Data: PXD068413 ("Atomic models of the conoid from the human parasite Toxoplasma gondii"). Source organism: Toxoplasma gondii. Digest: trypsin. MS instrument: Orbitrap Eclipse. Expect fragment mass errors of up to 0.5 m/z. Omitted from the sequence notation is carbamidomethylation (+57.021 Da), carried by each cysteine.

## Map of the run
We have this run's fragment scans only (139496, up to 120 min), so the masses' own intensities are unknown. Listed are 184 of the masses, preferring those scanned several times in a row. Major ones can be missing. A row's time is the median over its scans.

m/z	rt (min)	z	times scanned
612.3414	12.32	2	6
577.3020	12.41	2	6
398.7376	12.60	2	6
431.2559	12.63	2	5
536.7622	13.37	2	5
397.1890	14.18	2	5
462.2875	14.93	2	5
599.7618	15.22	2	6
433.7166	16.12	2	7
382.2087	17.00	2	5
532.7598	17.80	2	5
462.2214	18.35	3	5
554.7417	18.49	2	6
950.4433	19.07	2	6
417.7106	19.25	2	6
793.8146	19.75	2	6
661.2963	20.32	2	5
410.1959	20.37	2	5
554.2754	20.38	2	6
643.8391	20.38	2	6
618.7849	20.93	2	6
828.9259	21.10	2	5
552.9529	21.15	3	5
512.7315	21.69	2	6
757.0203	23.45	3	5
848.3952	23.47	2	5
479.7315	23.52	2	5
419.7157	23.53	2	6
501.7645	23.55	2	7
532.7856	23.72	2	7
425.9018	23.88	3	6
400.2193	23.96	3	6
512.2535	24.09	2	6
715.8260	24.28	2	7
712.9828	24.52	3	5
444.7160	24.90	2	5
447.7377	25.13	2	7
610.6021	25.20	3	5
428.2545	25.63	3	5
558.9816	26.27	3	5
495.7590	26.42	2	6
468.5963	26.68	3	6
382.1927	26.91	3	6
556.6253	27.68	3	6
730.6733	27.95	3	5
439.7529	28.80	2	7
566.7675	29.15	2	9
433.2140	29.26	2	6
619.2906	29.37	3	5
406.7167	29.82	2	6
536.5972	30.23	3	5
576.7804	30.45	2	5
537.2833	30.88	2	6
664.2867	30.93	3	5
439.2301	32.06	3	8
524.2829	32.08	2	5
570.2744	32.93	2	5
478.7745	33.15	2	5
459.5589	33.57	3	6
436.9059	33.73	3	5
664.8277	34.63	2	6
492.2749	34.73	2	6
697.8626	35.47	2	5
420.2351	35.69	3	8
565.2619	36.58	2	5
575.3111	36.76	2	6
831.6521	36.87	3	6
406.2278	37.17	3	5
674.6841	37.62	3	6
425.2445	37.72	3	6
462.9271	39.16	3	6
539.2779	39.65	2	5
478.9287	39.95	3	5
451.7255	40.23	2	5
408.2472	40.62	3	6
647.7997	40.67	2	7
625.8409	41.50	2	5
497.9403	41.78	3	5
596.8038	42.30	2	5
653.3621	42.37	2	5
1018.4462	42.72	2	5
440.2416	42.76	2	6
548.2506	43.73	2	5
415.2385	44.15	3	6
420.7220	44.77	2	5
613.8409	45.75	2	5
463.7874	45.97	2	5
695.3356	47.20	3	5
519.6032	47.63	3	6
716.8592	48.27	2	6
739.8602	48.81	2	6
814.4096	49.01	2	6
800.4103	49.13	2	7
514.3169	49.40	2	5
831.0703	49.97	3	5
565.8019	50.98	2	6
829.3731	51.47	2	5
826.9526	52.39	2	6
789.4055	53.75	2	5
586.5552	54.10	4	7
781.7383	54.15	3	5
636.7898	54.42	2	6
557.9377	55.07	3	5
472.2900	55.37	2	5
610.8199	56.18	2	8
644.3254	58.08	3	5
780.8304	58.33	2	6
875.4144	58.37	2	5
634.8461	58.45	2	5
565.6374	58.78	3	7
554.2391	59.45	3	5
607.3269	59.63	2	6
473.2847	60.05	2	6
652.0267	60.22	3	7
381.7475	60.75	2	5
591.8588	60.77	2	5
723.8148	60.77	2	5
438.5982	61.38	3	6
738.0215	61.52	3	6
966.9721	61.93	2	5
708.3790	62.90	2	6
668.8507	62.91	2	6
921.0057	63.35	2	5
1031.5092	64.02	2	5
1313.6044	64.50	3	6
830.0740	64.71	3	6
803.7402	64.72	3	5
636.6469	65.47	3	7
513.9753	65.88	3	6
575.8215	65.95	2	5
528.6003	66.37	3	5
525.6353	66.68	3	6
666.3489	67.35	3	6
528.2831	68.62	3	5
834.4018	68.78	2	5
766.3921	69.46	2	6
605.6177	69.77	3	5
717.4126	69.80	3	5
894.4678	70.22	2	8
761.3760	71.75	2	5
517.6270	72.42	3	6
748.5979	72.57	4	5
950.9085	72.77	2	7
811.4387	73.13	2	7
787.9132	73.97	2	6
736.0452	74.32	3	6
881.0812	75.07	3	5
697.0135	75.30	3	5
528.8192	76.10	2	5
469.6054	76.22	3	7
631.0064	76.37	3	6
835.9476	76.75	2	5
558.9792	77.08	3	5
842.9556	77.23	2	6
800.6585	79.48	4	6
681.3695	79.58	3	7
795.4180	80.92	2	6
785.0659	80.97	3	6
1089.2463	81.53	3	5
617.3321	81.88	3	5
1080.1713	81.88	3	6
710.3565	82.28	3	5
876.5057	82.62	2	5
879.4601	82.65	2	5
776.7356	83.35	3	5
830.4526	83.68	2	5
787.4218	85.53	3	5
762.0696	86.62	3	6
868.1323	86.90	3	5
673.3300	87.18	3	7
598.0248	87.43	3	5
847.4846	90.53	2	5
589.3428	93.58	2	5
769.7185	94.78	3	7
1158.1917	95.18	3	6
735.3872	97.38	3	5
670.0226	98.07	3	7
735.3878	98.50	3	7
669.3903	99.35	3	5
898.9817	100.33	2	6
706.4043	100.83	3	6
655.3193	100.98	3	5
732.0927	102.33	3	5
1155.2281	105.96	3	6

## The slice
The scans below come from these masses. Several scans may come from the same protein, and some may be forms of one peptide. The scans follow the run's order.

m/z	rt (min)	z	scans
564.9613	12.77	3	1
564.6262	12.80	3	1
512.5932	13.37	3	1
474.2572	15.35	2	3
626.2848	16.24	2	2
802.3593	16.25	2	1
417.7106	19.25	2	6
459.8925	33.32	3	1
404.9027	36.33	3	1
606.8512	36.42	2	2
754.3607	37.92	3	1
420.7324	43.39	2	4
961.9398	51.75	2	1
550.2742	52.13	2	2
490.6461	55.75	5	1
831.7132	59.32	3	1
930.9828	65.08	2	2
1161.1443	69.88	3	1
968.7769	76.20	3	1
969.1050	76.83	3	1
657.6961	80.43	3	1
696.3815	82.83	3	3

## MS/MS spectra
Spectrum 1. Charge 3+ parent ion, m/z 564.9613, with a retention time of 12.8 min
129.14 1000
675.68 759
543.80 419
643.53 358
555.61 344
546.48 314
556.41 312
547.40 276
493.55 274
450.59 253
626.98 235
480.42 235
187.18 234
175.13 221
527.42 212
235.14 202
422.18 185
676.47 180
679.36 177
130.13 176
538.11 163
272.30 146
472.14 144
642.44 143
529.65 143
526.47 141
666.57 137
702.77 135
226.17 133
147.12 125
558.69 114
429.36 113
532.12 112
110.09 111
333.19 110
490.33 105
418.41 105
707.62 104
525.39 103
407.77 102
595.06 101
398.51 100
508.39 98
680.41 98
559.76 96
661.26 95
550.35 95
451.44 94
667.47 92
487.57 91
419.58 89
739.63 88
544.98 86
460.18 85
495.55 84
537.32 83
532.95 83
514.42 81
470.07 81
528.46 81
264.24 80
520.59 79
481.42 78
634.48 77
Possible peptides:
1. DVKPHNVM[+15.9949]IDHSKR isolated at M+1	99%
Protein: non-specific serine/threonine protein kinase (TGME49_263070, S8GMD6)
Assigned peaks: 110.09: H immonium, 175.13: y1, 187.18: a2, 520.59: y13-H2O+++, 527.42: y4, 528.46: y4 isotope, 626.98: y10++, 642.44: y5, 675.68: y11++, 739.63: y12++

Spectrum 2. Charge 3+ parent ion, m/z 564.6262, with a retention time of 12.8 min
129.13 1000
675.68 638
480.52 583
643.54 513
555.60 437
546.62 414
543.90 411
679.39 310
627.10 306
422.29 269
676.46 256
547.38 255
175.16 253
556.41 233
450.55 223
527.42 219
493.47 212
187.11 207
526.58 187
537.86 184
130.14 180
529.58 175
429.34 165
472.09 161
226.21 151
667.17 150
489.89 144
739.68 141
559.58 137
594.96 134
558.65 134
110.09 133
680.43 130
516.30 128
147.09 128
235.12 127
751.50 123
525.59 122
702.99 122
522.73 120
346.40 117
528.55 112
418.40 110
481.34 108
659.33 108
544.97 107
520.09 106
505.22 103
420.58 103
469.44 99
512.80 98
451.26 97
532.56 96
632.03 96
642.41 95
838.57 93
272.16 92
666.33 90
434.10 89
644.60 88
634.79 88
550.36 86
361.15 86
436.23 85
Possible peptides:
1. DVKPHNVM[+15.9949]IDHSKR	99%
Protein: non-specific serine/threonine protein kinase (TGME49_263070, S8GMD6)
Assigned peaks: 110.09: H immonium, 175.16: y1, 187.11: a2, 346.40: b6++, 422.29: b4-H2O, 469.44: b8++, 527.42: y4, 627.10: y10++, 642.41: y5, 675.68: y11++, 739.68: y12++

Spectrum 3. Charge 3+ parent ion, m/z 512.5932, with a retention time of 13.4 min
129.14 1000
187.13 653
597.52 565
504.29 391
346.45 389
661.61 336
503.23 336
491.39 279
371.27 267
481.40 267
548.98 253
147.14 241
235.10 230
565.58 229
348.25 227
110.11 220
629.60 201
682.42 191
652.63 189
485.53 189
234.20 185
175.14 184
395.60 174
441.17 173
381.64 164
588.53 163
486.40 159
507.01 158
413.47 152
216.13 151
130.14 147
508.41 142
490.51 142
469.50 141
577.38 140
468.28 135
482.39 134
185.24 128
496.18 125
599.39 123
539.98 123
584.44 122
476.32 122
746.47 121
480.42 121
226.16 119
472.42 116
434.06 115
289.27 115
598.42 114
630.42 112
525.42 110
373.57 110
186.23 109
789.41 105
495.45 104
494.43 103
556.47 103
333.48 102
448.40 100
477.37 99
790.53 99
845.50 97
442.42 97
Relative to scan 2, this peptide measures about 156.10 Da lighter. The peaks in common include that scan's b6++ and b8++. Moved by the same mass, divided by the ion's charge: scan 2's y4 to 371.27 (y3 here), y10++ to 548.98 (y9++ here), y11++ to 597.52 (y10++ here), y12++ to 661.61 (y11++ here).
Possible peptides:
1. DVKPHNVM[+15.9949]IDHSK	99%
Protein: non-specific serine/threonine protein kinase (TGME49_263070, S8GMD6)
Assigned peaks: 110.11: H immonium, 129.14: y1-H2O, 147.14: y1, 187.13: a2, 216.13: y2-H2O, 234.20: y2, 289.27: b5++, 346.45: b6++, 371.27: y3, 469.50: b8++, 480.42: y8++, 548.98: y9++, 577.38: b5, 597.52: y10++, 599.39: y5, 661.61: y11++, 746.47: y6, 845.50: y7

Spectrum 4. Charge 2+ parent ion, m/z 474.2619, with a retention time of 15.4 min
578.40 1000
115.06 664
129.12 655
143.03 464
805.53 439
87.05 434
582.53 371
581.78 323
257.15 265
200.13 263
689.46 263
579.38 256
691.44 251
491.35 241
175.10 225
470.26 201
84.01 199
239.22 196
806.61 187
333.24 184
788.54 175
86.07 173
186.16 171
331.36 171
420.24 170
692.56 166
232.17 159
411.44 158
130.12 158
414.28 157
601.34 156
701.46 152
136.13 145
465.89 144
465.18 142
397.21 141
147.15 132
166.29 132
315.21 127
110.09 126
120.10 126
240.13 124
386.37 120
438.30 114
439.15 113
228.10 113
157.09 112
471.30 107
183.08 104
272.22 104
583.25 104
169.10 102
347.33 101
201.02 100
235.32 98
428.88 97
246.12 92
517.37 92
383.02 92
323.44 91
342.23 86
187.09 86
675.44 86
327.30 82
Possible peptides:
1. AANLSASSVK	99%
Protein: non-specific serine/threonine protein kinase (TGME49_263070, S8GMD6)
Assigned peaks: 86.07: L/I immonium, 115.06: a2, 129.12: y1-H2O, 143.03: b2, 147.15: y1, 239.22: b3-H2O, 246.12: y2, 257.15: b3, 315.21: y3-H2O, 333.24: y3, 342.23: a4, 420.24: y4, 491.35: y5, 578.40: y6, 579.38: y6 isotope, 691.44: y7, 805.53: y8, 806.61: y8 isotope

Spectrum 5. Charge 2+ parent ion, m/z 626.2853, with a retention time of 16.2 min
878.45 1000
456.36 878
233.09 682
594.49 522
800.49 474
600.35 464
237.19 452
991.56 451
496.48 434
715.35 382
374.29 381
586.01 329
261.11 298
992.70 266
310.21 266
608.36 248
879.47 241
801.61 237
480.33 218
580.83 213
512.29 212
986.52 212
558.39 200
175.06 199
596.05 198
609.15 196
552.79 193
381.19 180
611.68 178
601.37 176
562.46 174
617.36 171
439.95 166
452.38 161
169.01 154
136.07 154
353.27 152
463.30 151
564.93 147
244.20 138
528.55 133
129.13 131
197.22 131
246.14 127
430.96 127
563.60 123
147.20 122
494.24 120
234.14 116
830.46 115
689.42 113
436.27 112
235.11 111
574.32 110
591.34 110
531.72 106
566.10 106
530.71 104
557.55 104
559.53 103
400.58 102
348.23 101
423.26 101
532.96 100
Possible peptides:
1. M[+15.9949]LIYDHCQR	99%
Protein: non-specific serine/threonine protein kinase (TGME49_263070, S8GMD6)
Assigned peaks: 136.07: Y immonium, 175.06: y1, 233.09: a2, 261.11: b2, 374.29: b3, 439.95: y6++, 463.30: y3, 496.48: y7++, 552.79: y8++, 600.35: y4, 601.37: y4 isotope, 617.36: parent-H2O++, 715.35: y5, 878.45: y6, 879.47: y6 isotope, 991.56: y7, 992.70: y7 isotope

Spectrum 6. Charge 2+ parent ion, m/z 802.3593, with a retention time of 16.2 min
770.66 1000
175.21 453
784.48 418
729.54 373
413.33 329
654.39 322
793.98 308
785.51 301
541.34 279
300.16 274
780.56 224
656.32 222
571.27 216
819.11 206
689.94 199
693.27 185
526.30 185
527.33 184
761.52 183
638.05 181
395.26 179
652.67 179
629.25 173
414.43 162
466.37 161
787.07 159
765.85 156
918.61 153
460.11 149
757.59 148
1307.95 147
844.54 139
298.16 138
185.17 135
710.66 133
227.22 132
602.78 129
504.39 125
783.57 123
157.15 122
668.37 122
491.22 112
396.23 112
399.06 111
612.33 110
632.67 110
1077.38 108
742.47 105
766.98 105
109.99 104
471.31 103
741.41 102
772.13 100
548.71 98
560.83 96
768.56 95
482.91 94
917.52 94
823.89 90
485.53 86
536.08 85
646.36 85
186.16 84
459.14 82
Possible peptides:
1. ALDYCHSQGIM[+15.9949]HR	99%
Protein: non-specific serine/threonine protein kinase (TGME49_263070, S8GMD6)
Assigned peaks: 109.99: H immonium, 157.15: a2 or y1-H2O, 175.21: y1, 185.17: b2, 300.16: b3, 459.14: y3, 491.22: y8++, 571.27: y9++, 612.33: y5-NH3, 629.25: y5, 844.54: y7

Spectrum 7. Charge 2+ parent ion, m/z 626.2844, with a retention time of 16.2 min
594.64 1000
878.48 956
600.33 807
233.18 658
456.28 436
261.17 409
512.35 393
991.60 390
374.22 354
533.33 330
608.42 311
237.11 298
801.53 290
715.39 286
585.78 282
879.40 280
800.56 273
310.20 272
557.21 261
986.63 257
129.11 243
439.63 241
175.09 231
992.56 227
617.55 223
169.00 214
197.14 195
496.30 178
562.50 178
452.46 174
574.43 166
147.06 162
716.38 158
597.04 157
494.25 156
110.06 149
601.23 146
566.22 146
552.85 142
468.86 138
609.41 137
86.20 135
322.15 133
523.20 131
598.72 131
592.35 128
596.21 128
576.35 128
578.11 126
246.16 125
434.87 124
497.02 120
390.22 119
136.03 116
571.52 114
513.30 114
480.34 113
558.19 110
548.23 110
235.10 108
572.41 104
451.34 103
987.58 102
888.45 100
The same precursor as scan 5 and at about the same time. Recurring here: that scan's b3, y1, y4, y5, y6, y7, y7++ and y8++.
Possible peptides:
1. M[+15.9949]LIYDHCQR	99%
Protein: non-specific serine/threonine protein kinase (TGME49_263070, S8GMD6)
Assigned peaks: 86.20: L/I immonium, 110.06: H immonium, 136.03: Y immonium, 175.09: y1, 233.18: a2, 261.17: b2, 374.22: b3, 496.30: y7++, 552.85: y8++, 600.33: y4, 601.23: y4 isotope, 617.55: parent-H2O++, 715.39: y5, 716.38: y5 isotope, 878.48: y6, 879.40: y6 isotope, 991.60: y7, 992.56: y7 isotope

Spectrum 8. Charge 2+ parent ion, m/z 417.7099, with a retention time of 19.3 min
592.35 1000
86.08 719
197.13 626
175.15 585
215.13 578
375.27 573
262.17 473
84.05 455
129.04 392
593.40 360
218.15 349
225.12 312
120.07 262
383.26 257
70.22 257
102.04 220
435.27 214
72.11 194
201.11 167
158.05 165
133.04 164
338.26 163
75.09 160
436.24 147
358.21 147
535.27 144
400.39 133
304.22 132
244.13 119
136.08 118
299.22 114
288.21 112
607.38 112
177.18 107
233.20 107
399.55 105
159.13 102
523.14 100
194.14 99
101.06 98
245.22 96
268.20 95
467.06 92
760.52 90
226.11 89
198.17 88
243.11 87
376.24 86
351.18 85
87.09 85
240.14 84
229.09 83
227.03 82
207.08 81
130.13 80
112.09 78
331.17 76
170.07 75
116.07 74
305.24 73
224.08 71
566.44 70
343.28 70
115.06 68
Possible peptides: unidentified

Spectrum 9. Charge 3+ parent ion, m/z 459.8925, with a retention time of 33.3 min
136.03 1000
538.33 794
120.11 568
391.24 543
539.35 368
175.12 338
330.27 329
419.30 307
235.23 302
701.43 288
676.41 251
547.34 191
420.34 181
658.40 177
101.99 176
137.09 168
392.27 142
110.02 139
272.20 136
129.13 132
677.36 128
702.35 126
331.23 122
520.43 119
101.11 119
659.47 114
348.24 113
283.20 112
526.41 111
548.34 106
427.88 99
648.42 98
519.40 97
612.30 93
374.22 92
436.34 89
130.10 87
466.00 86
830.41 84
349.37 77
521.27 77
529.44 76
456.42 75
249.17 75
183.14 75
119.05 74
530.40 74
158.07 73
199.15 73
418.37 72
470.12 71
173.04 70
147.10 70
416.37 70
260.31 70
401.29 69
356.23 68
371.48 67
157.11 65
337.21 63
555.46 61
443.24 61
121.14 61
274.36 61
Possible peptides:
1. CVNRTAEESRR	95%
Protein: Aminotransferase, class V superfamily protein (TGME49_300120, S8G1L7)
Assigned peaks: 157.11: y1-H2O, 158.07: y1-NH3, 175.12: y1, 274.36: y4++, 331.23: y2, 356.23: b3-H2O, 374.22: b3 or y6++, 401.29: y3-NH3, 418.37: y3, 547.34: y4, 676.41: y5, 677.36: y5 isotope, 830.41: y7-H2O

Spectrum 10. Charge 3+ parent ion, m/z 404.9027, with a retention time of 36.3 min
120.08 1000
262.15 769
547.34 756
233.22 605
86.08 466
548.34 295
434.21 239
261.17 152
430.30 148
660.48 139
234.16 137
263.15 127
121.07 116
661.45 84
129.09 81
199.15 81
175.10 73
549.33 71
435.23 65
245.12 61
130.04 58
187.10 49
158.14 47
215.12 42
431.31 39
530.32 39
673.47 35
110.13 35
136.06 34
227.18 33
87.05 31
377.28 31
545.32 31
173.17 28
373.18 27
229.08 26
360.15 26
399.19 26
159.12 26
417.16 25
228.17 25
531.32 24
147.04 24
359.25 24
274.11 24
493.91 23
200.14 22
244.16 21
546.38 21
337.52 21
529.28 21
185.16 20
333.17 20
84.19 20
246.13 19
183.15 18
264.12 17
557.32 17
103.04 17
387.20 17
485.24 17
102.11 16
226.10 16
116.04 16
Possible peptides:
1. LLDVVKDPASR	99%
Protein: non-specific serine/threonine protein kinase (TGME49_263070, S8GMD6)
Assigned peaks: 86.08: L/I immonium, 175.10: y1, 199.15: a2, 227.18: b2, 244.16: y2-H2O, 262.15: y2, 430.30: y4, 431.31: y4 isotope, 493.91: y9++, 545.32: y5, 673.47: y6

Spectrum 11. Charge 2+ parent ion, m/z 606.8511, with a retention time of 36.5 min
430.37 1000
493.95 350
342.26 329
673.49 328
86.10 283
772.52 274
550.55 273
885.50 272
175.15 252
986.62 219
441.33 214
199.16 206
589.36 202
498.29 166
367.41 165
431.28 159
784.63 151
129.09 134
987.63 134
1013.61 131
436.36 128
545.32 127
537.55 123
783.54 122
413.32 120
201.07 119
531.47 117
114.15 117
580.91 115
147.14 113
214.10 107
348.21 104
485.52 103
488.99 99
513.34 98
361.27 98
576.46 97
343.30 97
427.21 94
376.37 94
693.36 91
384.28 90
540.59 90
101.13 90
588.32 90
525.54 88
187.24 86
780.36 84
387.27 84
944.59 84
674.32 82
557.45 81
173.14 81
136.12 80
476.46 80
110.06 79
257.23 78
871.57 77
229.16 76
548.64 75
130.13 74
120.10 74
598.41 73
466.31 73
The same neutral mass as scan 10, in a different charge state and at about the same time. The peaks in common include that scan's y1, y4, y5, y6 and y9++.
Possible peptides:
1. LLDVVKDPASR	99%
Protein: non-specific serine/threonine protein kinase (TGME49_263070, S8GMD6)
Assigned peaks: 175.15: y1, 199.16: a2, 342.26: b3, 413.32: a4 or y4-NH3, 430.37: y4, 431.28: y4 isotope, 436.36: y8++, 441.33: b4, 476.46: b9++, 493.95: y9++, 545.32: y5, 550.55: y10++, 673.49: y6, 674.32: y6 isotope, 772.52: y7, 783.54: b7, 871.57: y8, 986.62: y9, 987.63: y9 isotope

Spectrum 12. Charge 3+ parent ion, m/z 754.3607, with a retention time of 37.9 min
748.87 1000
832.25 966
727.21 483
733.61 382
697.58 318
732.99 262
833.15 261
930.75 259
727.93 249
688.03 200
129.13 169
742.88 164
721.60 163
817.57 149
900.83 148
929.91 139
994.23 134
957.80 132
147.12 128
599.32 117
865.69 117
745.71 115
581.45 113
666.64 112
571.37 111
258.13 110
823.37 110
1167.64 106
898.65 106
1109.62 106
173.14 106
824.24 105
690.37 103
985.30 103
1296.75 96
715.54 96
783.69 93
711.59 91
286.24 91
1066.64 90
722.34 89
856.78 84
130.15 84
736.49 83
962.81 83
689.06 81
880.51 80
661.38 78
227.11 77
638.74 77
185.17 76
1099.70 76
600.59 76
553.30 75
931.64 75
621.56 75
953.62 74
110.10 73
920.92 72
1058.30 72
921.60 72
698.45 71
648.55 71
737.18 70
Possible peptides:
1. EAM[+15.9949]NHPYFRPVLEEEQQK	99%
Protein: non-specific serine/threonine protein kinase (TGME49_263070, S8GMD6)
Assigned peaks: 110.10: H immonium, 129.13: y1-H2O, 147.12: y1, 173.14: a2, 258.13: y2-NH3, 599.32: b5, 621.56: b10-H2O++, 638.74: y15+++, 661.38: y5, 688.03: y16+++, 711.59: y17+++, 727.21: b12-H2O++, 736.49: b12++, 783.69: y12++, 832.25: y13++, 865.69: b14++, 900.83: y14++, 920.92: b15-H2O++, 929.91: b15++, 957.80: y15++, 994.23: b16++, 1066.64: y17++, 1099.70: y9

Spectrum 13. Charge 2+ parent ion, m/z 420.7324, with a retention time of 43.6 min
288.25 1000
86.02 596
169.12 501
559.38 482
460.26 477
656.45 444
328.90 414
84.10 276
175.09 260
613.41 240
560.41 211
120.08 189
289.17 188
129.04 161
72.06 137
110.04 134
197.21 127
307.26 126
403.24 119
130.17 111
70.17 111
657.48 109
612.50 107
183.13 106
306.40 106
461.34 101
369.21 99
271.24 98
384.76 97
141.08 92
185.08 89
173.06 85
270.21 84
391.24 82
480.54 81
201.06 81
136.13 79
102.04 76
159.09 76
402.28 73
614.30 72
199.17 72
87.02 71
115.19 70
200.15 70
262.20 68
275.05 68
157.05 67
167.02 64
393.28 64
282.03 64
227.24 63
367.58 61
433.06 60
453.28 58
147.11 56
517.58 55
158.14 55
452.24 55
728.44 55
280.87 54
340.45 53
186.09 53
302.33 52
Possible peptides:
1. [+42.0106]-AAPVGDLR	95%
Protein: HEAT repeat-containing protein (TGME49_216590, S8ETD7)
Assigned peaks: 70.17: P immonium, 72.06: V immonium, 167.02: b2-H2O, 175.09: y1, 185.08: b2, 270.21: y2-H2O, 271.24: y2-NH3 or y5-H2O++, 282.03: b3, 288.25: y2, 328.90: y6++, 403.24: y3, 460.26: y4, 461.34: y4 isotope, 559.38: y5, 560.41: y5 isotope, 656.45: y6, 657.48: y6 isotope

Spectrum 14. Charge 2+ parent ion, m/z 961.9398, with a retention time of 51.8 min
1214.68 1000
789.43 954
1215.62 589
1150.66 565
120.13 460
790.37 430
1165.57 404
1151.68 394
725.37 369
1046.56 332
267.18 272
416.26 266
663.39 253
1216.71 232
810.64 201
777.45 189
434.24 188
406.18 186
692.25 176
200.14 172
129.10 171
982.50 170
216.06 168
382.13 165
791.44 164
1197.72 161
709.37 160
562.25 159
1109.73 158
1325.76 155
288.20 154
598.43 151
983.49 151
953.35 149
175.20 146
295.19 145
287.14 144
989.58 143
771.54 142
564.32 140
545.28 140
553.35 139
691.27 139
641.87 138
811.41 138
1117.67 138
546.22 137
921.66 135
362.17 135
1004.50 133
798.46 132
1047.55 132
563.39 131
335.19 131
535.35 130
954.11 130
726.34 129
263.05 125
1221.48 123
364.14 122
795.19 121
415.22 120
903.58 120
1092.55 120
Possible peptides:
1. FFSAGAQPAGSLPNM[+15.9949]STHS	90%
Protein: HEAT repeat-containing protein (TGME49_216590, S8ETD7)
Assigned peaks: 267.18: a2, 295.19: b2, 382.13: b3, 553.35: a6, 692.25: y6, 709.37: b7, 789.43: y7, 790.37: y7 isotope, 989.58: y9, 1004.50: b11-NH3, 1046.56: y10, 1047.55: y10 isotope, 1117.67: y11, 1214.68: y12, 1215.62: y12 isotope

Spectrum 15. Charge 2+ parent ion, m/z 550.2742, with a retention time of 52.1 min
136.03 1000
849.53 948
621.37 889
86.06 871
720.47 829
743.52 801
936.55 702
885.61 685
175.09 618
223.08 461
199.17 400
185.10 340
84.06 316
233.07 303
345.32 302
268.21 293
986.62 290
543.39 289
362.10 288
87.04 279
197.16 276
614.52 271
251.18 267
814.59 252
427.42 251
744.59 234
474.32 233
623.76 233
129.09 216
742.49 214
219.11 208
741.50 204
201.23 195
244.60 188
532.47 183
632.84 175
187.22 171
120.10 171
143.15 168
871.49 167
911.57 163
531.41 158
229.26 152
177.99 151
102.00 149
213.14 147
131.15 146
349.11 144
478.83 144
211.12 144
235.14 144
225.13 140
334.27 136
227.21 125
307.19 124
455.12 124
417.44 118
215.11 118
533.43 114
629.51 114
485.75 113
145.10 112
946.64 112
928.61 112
Possible peptides:
1. YSEVFEGLR	99%
Protein: non-specific serine/threonine protein kinase (TGME49_263070, S8GMD6)
Assigned peaks: 86.06: L/I immonium, 120.10: F immonium, 175.09: y1, 223.08: a2, 233.07: b2-H2O, 251.18: b2, 345.32: y3, 362.10: b3-H2O, 474.32: y4, 621.37: y5, 720.47: y6, 849.53: y7, 936.55: y8

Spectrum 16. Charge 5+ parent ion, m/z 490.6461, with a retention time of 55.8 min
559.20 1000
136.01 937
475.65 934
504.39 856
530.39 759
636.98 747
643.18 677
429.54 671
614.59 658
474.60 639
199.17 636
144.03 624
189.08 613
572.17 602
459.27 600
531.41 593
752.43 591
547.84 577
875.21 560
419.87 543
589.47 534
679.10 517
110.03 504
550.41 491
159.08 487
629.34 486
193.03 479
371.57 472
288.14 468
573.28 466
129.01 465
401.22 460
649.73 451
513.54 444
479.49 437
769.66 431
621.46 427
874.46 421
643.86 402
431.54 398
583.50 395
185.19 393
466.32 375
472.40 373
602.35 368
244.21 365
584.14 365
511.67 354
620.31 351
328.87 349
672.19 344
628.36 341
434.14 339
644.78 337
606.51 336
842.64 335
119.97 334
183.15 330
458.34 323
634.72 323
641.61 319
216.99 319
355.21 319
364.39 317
Possible peptides:
1. DTGYHQPLHDYRDHALELLR	75%
2. anything else	25%
Protein: HEAT repeat-containing protein (TGME49_216590, S8ETD7), if the peptide is right
Assigned peaks: 110.03: H immonium, 136.01: Y immonium, 189.08: a2, 216.99: b2, 288.14: y2, 401.22: y3, 530.39: y4, 769.66: y12++, 874.46: y14++

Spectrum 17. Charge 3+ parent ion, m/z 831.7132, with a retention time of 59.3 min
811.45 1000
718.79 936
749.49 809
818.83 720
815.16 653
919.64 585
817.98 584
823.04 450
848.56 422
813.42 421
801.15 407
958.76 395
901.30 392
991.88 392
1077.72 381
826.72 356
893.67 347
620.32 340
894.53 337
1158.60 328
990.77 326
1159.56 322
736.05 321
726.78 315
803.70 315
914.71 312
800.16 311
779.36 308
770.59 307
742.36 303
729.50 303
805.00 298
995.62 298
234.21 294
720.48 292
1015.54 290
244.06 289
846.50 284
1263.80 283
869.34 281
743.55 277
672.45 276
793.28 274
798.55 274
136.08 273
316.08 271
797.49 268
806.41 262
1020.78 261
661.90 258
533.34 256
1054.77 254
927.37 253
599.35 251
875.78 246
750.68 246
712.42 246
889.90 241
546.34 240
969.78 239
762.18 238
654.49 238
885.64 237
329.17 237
Possible peptides:
1. GEEGNEQAAESQDASAAVESLSVSK	99%
Protein: Uncharacterized protein (TGME49_314480, S8ER74)
Assigned peaks: 234.21: y2, 316.08: b3, 533.34: y5, 599.35: b6-NH3, 620.32: y6, 749.49: y7, 750.68: y7 isotope, 797.49: b8-H2O, 848.56: y8, 869.34: b9-NH3, 875.78: y18++, 919.64: y9, 990.77: y10, 1015.54: b10, 1077.72: y11, 1263.80: y13

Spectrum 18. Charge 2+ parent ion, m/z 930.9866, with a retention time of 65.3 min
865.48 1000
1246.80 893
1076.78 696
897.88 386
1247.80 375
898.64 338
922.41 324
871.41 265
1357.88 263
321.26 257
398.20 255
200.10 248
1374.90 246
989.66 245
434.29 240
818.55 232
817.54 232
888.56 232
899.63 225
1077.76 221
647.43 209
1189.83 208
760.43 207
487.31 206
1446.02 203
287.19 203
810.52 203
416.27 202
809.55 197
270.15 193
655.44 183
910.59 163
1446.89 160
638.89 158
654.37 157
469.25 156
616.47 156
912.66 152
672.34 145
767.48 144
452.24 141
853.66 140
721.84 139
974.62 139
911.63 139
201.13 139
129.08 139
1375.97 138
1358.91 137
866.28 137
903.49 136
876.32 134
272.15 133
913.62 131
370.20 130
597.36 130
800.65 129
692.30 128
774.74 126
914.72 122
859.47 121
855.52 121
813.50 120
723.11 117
Possible peptides:
1. ESAQAQGLSTAGLNVLSSK	99%
Protein: Uncharacterized protein (TGME49_314480, S8ER74)
Assigned peaks: 270.15: b3-H2O, 321.26: y3, 398.20: b4-H2O, 416.27: b4, 434.29: y4, 469.25: b5-H2O, 487.31: b5, 597.36: b6-H2O, 647.43: y6, 654.37: b7-H2O, 655.44: b7-NH3, 672.34: b7, 760.43: y7, 767.48: b8-H2O, 817.54: y8, 855.52: b9-NH3, 888.56: y9, 922.41: parent-H2O++, 989.66: y10, 1076.78: y11, 1077.76: y11 isotope, 1189.83: y12, 1246.80: y13, 1247.80: y13 isotope, 1374.90: y14, 1375.97: y14 isotope, 1446.02: y15, 1446.89: y15 isotope

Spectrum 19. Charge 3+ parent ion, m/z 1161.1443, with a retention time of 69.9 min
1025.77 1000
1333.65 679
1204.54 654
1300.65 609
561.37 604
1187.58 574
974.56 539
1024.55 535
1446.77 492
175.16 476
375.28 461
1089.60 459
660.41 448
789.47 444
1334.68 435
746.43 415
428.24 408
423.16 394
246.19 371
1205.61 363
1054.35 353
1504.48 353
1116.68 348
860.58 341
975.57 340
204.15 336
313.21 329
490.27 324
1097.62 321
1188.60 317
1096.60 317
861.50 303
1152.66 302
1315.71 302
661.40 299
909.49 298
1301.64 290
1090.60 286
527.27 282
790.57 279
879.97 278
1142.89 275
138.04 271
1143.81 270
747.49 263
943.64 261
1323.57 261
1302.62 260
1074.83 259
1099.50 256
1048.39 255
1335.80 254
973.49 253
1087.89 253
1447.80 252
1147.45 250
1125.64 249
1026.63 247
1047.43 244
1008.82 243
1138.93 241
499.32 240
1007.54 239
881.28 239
Possible peptides:
1. NTTYHEYDYLCM[+15.9949]DPSQLEDDNAEVADEAR isolated at M+1	99%
Protein: HEAT repeat-containing protein (TGME49_216590, S8ETD7)
Assigned peaks: 175.16: y1, 246.19: y2, 375.28: y3, 490.27: y4, 561.37: y5, 660.41: y6, 746.43: b6, 789.47: y7, 790.57: y7 isotope, 860.58: y8, 879.97: y16++, 909.49: b7, 974.56: y9, 975.57: y9 isotope, 1007.54: b8-NH3, 1024.55: b8, 1074.83: b17++, 1089.60: y10, 1090.60: y10 isotope, 1147.45: y20++, 1187.58: b9, 1188.60: b9 isotope, 1204.54: y11, 1205.61: y11 isotope, 1300.65: b10, 1301.64: b10 isotope, 1333.65: y12, 1334.68: y12 isotope, 1446.77: y13, 1447.80: y13 isotope

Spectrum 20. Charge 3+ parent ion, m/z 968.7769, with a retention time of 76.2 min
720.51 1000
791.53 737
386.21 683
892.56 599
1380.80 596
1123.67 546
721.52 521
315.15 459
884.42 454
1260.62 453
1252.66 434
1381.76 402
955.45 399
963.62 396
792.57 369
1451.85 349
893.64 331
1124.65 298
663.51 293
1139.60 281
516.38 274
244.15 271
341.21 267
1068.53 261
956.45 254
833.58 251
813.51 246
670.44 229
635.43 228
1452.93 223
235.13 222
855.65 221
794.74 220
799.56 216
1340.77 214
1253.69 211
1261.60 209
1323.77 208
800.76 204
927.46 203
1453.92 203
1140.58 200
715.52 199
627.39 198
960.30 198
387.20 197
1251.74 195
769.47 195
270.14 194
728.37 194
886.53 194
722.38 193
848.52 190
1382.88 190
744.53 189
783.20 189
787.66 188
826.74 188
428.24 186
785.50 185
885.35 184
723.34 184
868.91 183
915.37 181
Possible peptides:
1. GDAAAPGASDAQGEAALAGAECATAGFNGGLR	99%
Protein: HEAT repeat-containing protein (TGME49_216590, S8ETD7)
Assigned peaks: 244.15: b3, 315.15: b4, 386.21: b5, 387.20: b5 isotope, 516.38: y5, 663.51: y6, 670.44: a9, 720.51: y7, 721.52: y7 isotope, 783.20: y16++, 791.53: y8, 792.57: y8 isotope, 813.51: b10, 884.42: b11, 885.35: b11 isotope, 892.56: y9, 893.64: y9 isotope, 963.62: y10, 1123.67: y11, 1124.65: y11 isotope, 1252.66: y12, 1253.69: y12 isotope, 1323.77: y13, 1340.77: b16, 1380.80: y14, 1381.76: y14 isotope, 1451.85: y15, 1452.93: y15 isotope

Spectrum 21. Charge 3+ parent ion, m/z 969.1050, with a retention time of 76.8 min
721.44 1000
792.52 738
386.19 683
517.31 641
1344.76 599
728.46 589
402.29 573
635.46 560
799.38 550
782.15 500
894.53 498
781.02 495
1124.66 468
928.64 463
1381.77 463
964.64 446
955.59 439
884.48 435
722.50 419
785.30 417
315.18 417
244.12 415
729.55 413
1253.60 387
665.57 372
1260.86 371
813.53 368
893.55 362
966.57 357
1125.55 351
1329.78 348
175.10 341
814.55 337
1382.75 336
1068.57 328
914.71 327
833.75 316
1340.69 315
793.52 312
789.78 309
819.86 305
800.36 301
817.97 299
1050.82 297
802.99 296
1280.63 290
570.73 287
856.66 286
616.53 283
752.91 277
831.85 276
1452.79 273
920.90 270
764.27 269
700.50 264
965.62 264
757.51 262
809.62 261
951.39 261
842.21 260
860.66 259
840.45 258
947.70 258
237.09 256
Compared with scan 20, this peptide measures about 0.98 Da heavier. The peaks in common include that scan's b3, b4, b5, b10, b11 and b16.
Possible peptides:
1. GDAAAPGASDAQGEAALAGAECATAGFN[+0.9840]GGLR	98%
Protein: HEAT repeat-containing protein (TGME49_216590, S8ETD7)
Assigned peaks: 175.10: y1, 244.12: b3, 315.18: b4, 386.19: b5, 402.29: y4, 517.31: y5, 721.44: y7, 722.50: y7 isotope, 792.52: y8, 793.52: y8 isotope, 813.53: b10, 817.97: b20-H2O++, 884.48: b11, 893.55: y9, 947.70: y20++, 964.64: y10, 965.62: y10 isotope, 1124.66: y11, 1125.55: y11 isotope, 1253.60: y12, 1260.86: y27++, 1340.69: b16, 1381.77: y14, 1382.75: y14 isotope, 1452.79: y15

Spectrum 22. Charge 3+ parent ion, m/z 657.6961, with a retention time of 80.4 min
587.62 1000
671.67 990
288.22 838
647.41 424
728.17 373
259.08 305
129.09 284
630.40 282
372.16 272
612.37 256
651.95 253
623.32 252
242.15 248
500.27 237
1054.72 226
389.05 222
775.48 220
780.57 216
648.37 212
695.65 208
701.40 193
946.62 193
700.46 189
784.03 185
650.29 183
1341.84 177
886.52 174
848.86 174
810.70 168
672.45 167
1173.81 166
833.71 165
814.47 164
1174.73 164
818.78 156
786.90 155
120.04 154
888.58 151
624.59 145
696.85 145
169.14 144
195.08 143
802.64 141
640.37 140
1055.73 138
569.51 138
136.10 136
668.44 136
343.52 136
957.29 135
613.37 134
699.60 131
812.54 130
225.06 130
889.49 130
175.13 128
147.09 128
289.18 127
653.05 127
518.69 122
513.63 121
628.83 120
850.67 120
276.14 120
Possible peptides:
1. QM[+15.9949]LQLPAPTSLKPFDLR	99%
Protein: Uncharacterized protein (TGME49_314480, S8ER74)
Assigned peaks: 120.04: F immonium, 175.13: y1, 259.08: b2-NH3 or b4++, 276.14: b2, 288.22: y2, 372.16: b3-NH3, 500.27: b4-NH3, 587.62: y10++, 612.37: b5-H2O, 630.40: b5, 647.41: y5, 648.37: y5 isotope, 651.95: parent-H2O+++, 671.67: y12++, 728.17: y13++, 775.48: y6, 833.71: b15-H2O++, 848.86: y15++, 888.58: y7, 1173.81: y10, 1341.84: y12

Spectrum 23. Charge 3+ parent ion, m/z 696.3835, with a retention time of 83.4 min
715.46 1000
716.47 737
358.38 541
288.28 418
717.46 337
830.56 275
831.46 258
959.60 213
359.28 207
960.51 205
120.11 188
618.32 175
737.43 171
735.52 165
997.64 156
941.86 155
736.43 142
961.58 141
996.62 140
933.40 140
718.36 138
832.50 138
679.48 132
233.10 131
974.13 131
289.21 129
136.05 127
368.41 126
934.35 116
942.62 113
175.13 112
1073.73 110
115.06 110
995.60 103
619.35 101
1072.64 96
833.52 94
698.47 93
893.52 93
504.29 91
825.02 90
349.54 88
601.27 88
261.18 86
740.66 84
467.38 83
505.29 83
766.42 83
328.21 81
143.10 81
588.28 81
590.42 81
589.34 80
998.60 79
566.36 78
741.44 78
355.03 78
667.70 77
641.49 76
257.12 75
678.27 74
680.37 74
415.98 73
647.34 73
Possible peptides: unidentified

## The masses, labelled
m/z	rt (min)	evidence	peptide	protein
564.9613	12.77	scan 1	DVKPHNVM[+15.9949]IDHSKR isolated at M+1	non-specific serine/threonine protein kinase (S8GMD6)
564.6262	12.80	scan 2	DVKPHNVM[+15.9949]IDHSKR	non-specific serine/threonine protein kinase (S8GMD6)
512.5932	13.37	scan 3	DVKPHNVM[+15.9949]IDHSK	non-specific serine/threonine protein kinase (S8GMD6)
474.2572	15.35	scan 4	AANLSASSVK	non-specific serine/threonine protein kinase (S8GMD6)
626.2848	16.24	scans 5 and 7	M[+15.9949]LIYDHCQR	non-specific serine/threonine protein kinase (S8GMD6)
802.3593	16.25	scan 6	ALDYCHSQGIM[+15.9949]HR	non-specific serine/threonine protein kinase (S8GMD6)
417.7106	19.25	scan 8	unknown	-
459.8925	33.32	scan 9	CVNRTAEESRR	Aminotransferase, class V superfamily protein (S8G1L7)
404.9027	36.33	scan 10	LLDVVKDPASR	non-specific serine/threonine protein kinase (S8GMD6)
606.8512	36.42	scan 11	LLDVVKDPASR	non-specific serine/threonine protein kinase (S8GMD6)
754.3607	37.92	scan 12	EAM[+15.9949]NHPYFRPVLEEEQQK	non-specific serine/threonine protein kinase (S8GMD6)
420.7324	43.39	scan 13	[+42.0106]-AAPVGDLR	HEAT repeat-containing protein (S8ETD7)
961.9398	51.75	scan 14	FFSAGAQPAGSLPNM[+15.9949]STHS	HEAT repeat-containing protein (S8ETD7)
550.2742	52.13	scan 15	YSEVFEGLR	non-specific serine/threonine protein kinase (S8GMD6)
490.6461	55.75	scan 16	DTGYHQPLHDYRDHALELLR (uncertain)	HEAT repeat-containing protein (S8ETD7), if the peptide is right
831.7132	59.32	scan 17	GEEGNEQAAESQDASAAVESLSVSK	Uncharacterized protein (S8ER74)
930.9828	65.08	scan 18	ESAQAQGLSTAGLNVLSSK	Uncharacterized protein (S8ER74)
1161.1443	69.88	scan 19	NTTYHEYDYLCM[+15.9949]DPSQLEDDNAEVADEAR isolated at M+1	HEAT repeat-containing protein (S8ETD7)
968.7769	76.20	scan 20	GDAAAPGASDAQGEAALAGAECATAGFNGGLR	HEAT repeat-containing protein (S8ETD7)
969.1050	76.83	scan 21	GDAAAPGASDAQGEAALAGAECATAGFN[+0.9840]GGLR	HEAT repeat-containing protein (S8ETD7)
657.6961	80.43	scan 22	QM[+15.9949]LQLPAPTSLKPFDLR	Uncharacterized protein (S8ER74)
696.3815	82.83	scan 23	unknown	-

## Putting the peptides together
- Scans 1, 2, 3, 4, 5, 6, 7, 10, 11, 12 and 15: 8 peptides of non-specific serine/threonine protein kinase (TGME49_263070, S8GMD6). These scans cover residues 176-184, 291-301, 337-363, 498-506 and 511-538 of its 539 residues.
- Scans 13, 14, 19, 20 and 21: 4 peptides of HEAT repeat-containing protein (TGME49_216590, S8ETD7). These scans cover residues 2-9, 200-231, 409-437 and 992-1010 of its 1010 residues. Scan 16 may belong here too.
- Scans 17, 18 and 22: 3 peptides of Uncharacterized protein (TGME49_314480, S8ER74). These scans cover residues 198-222, 576-592 and 808-826 of its 830 residues.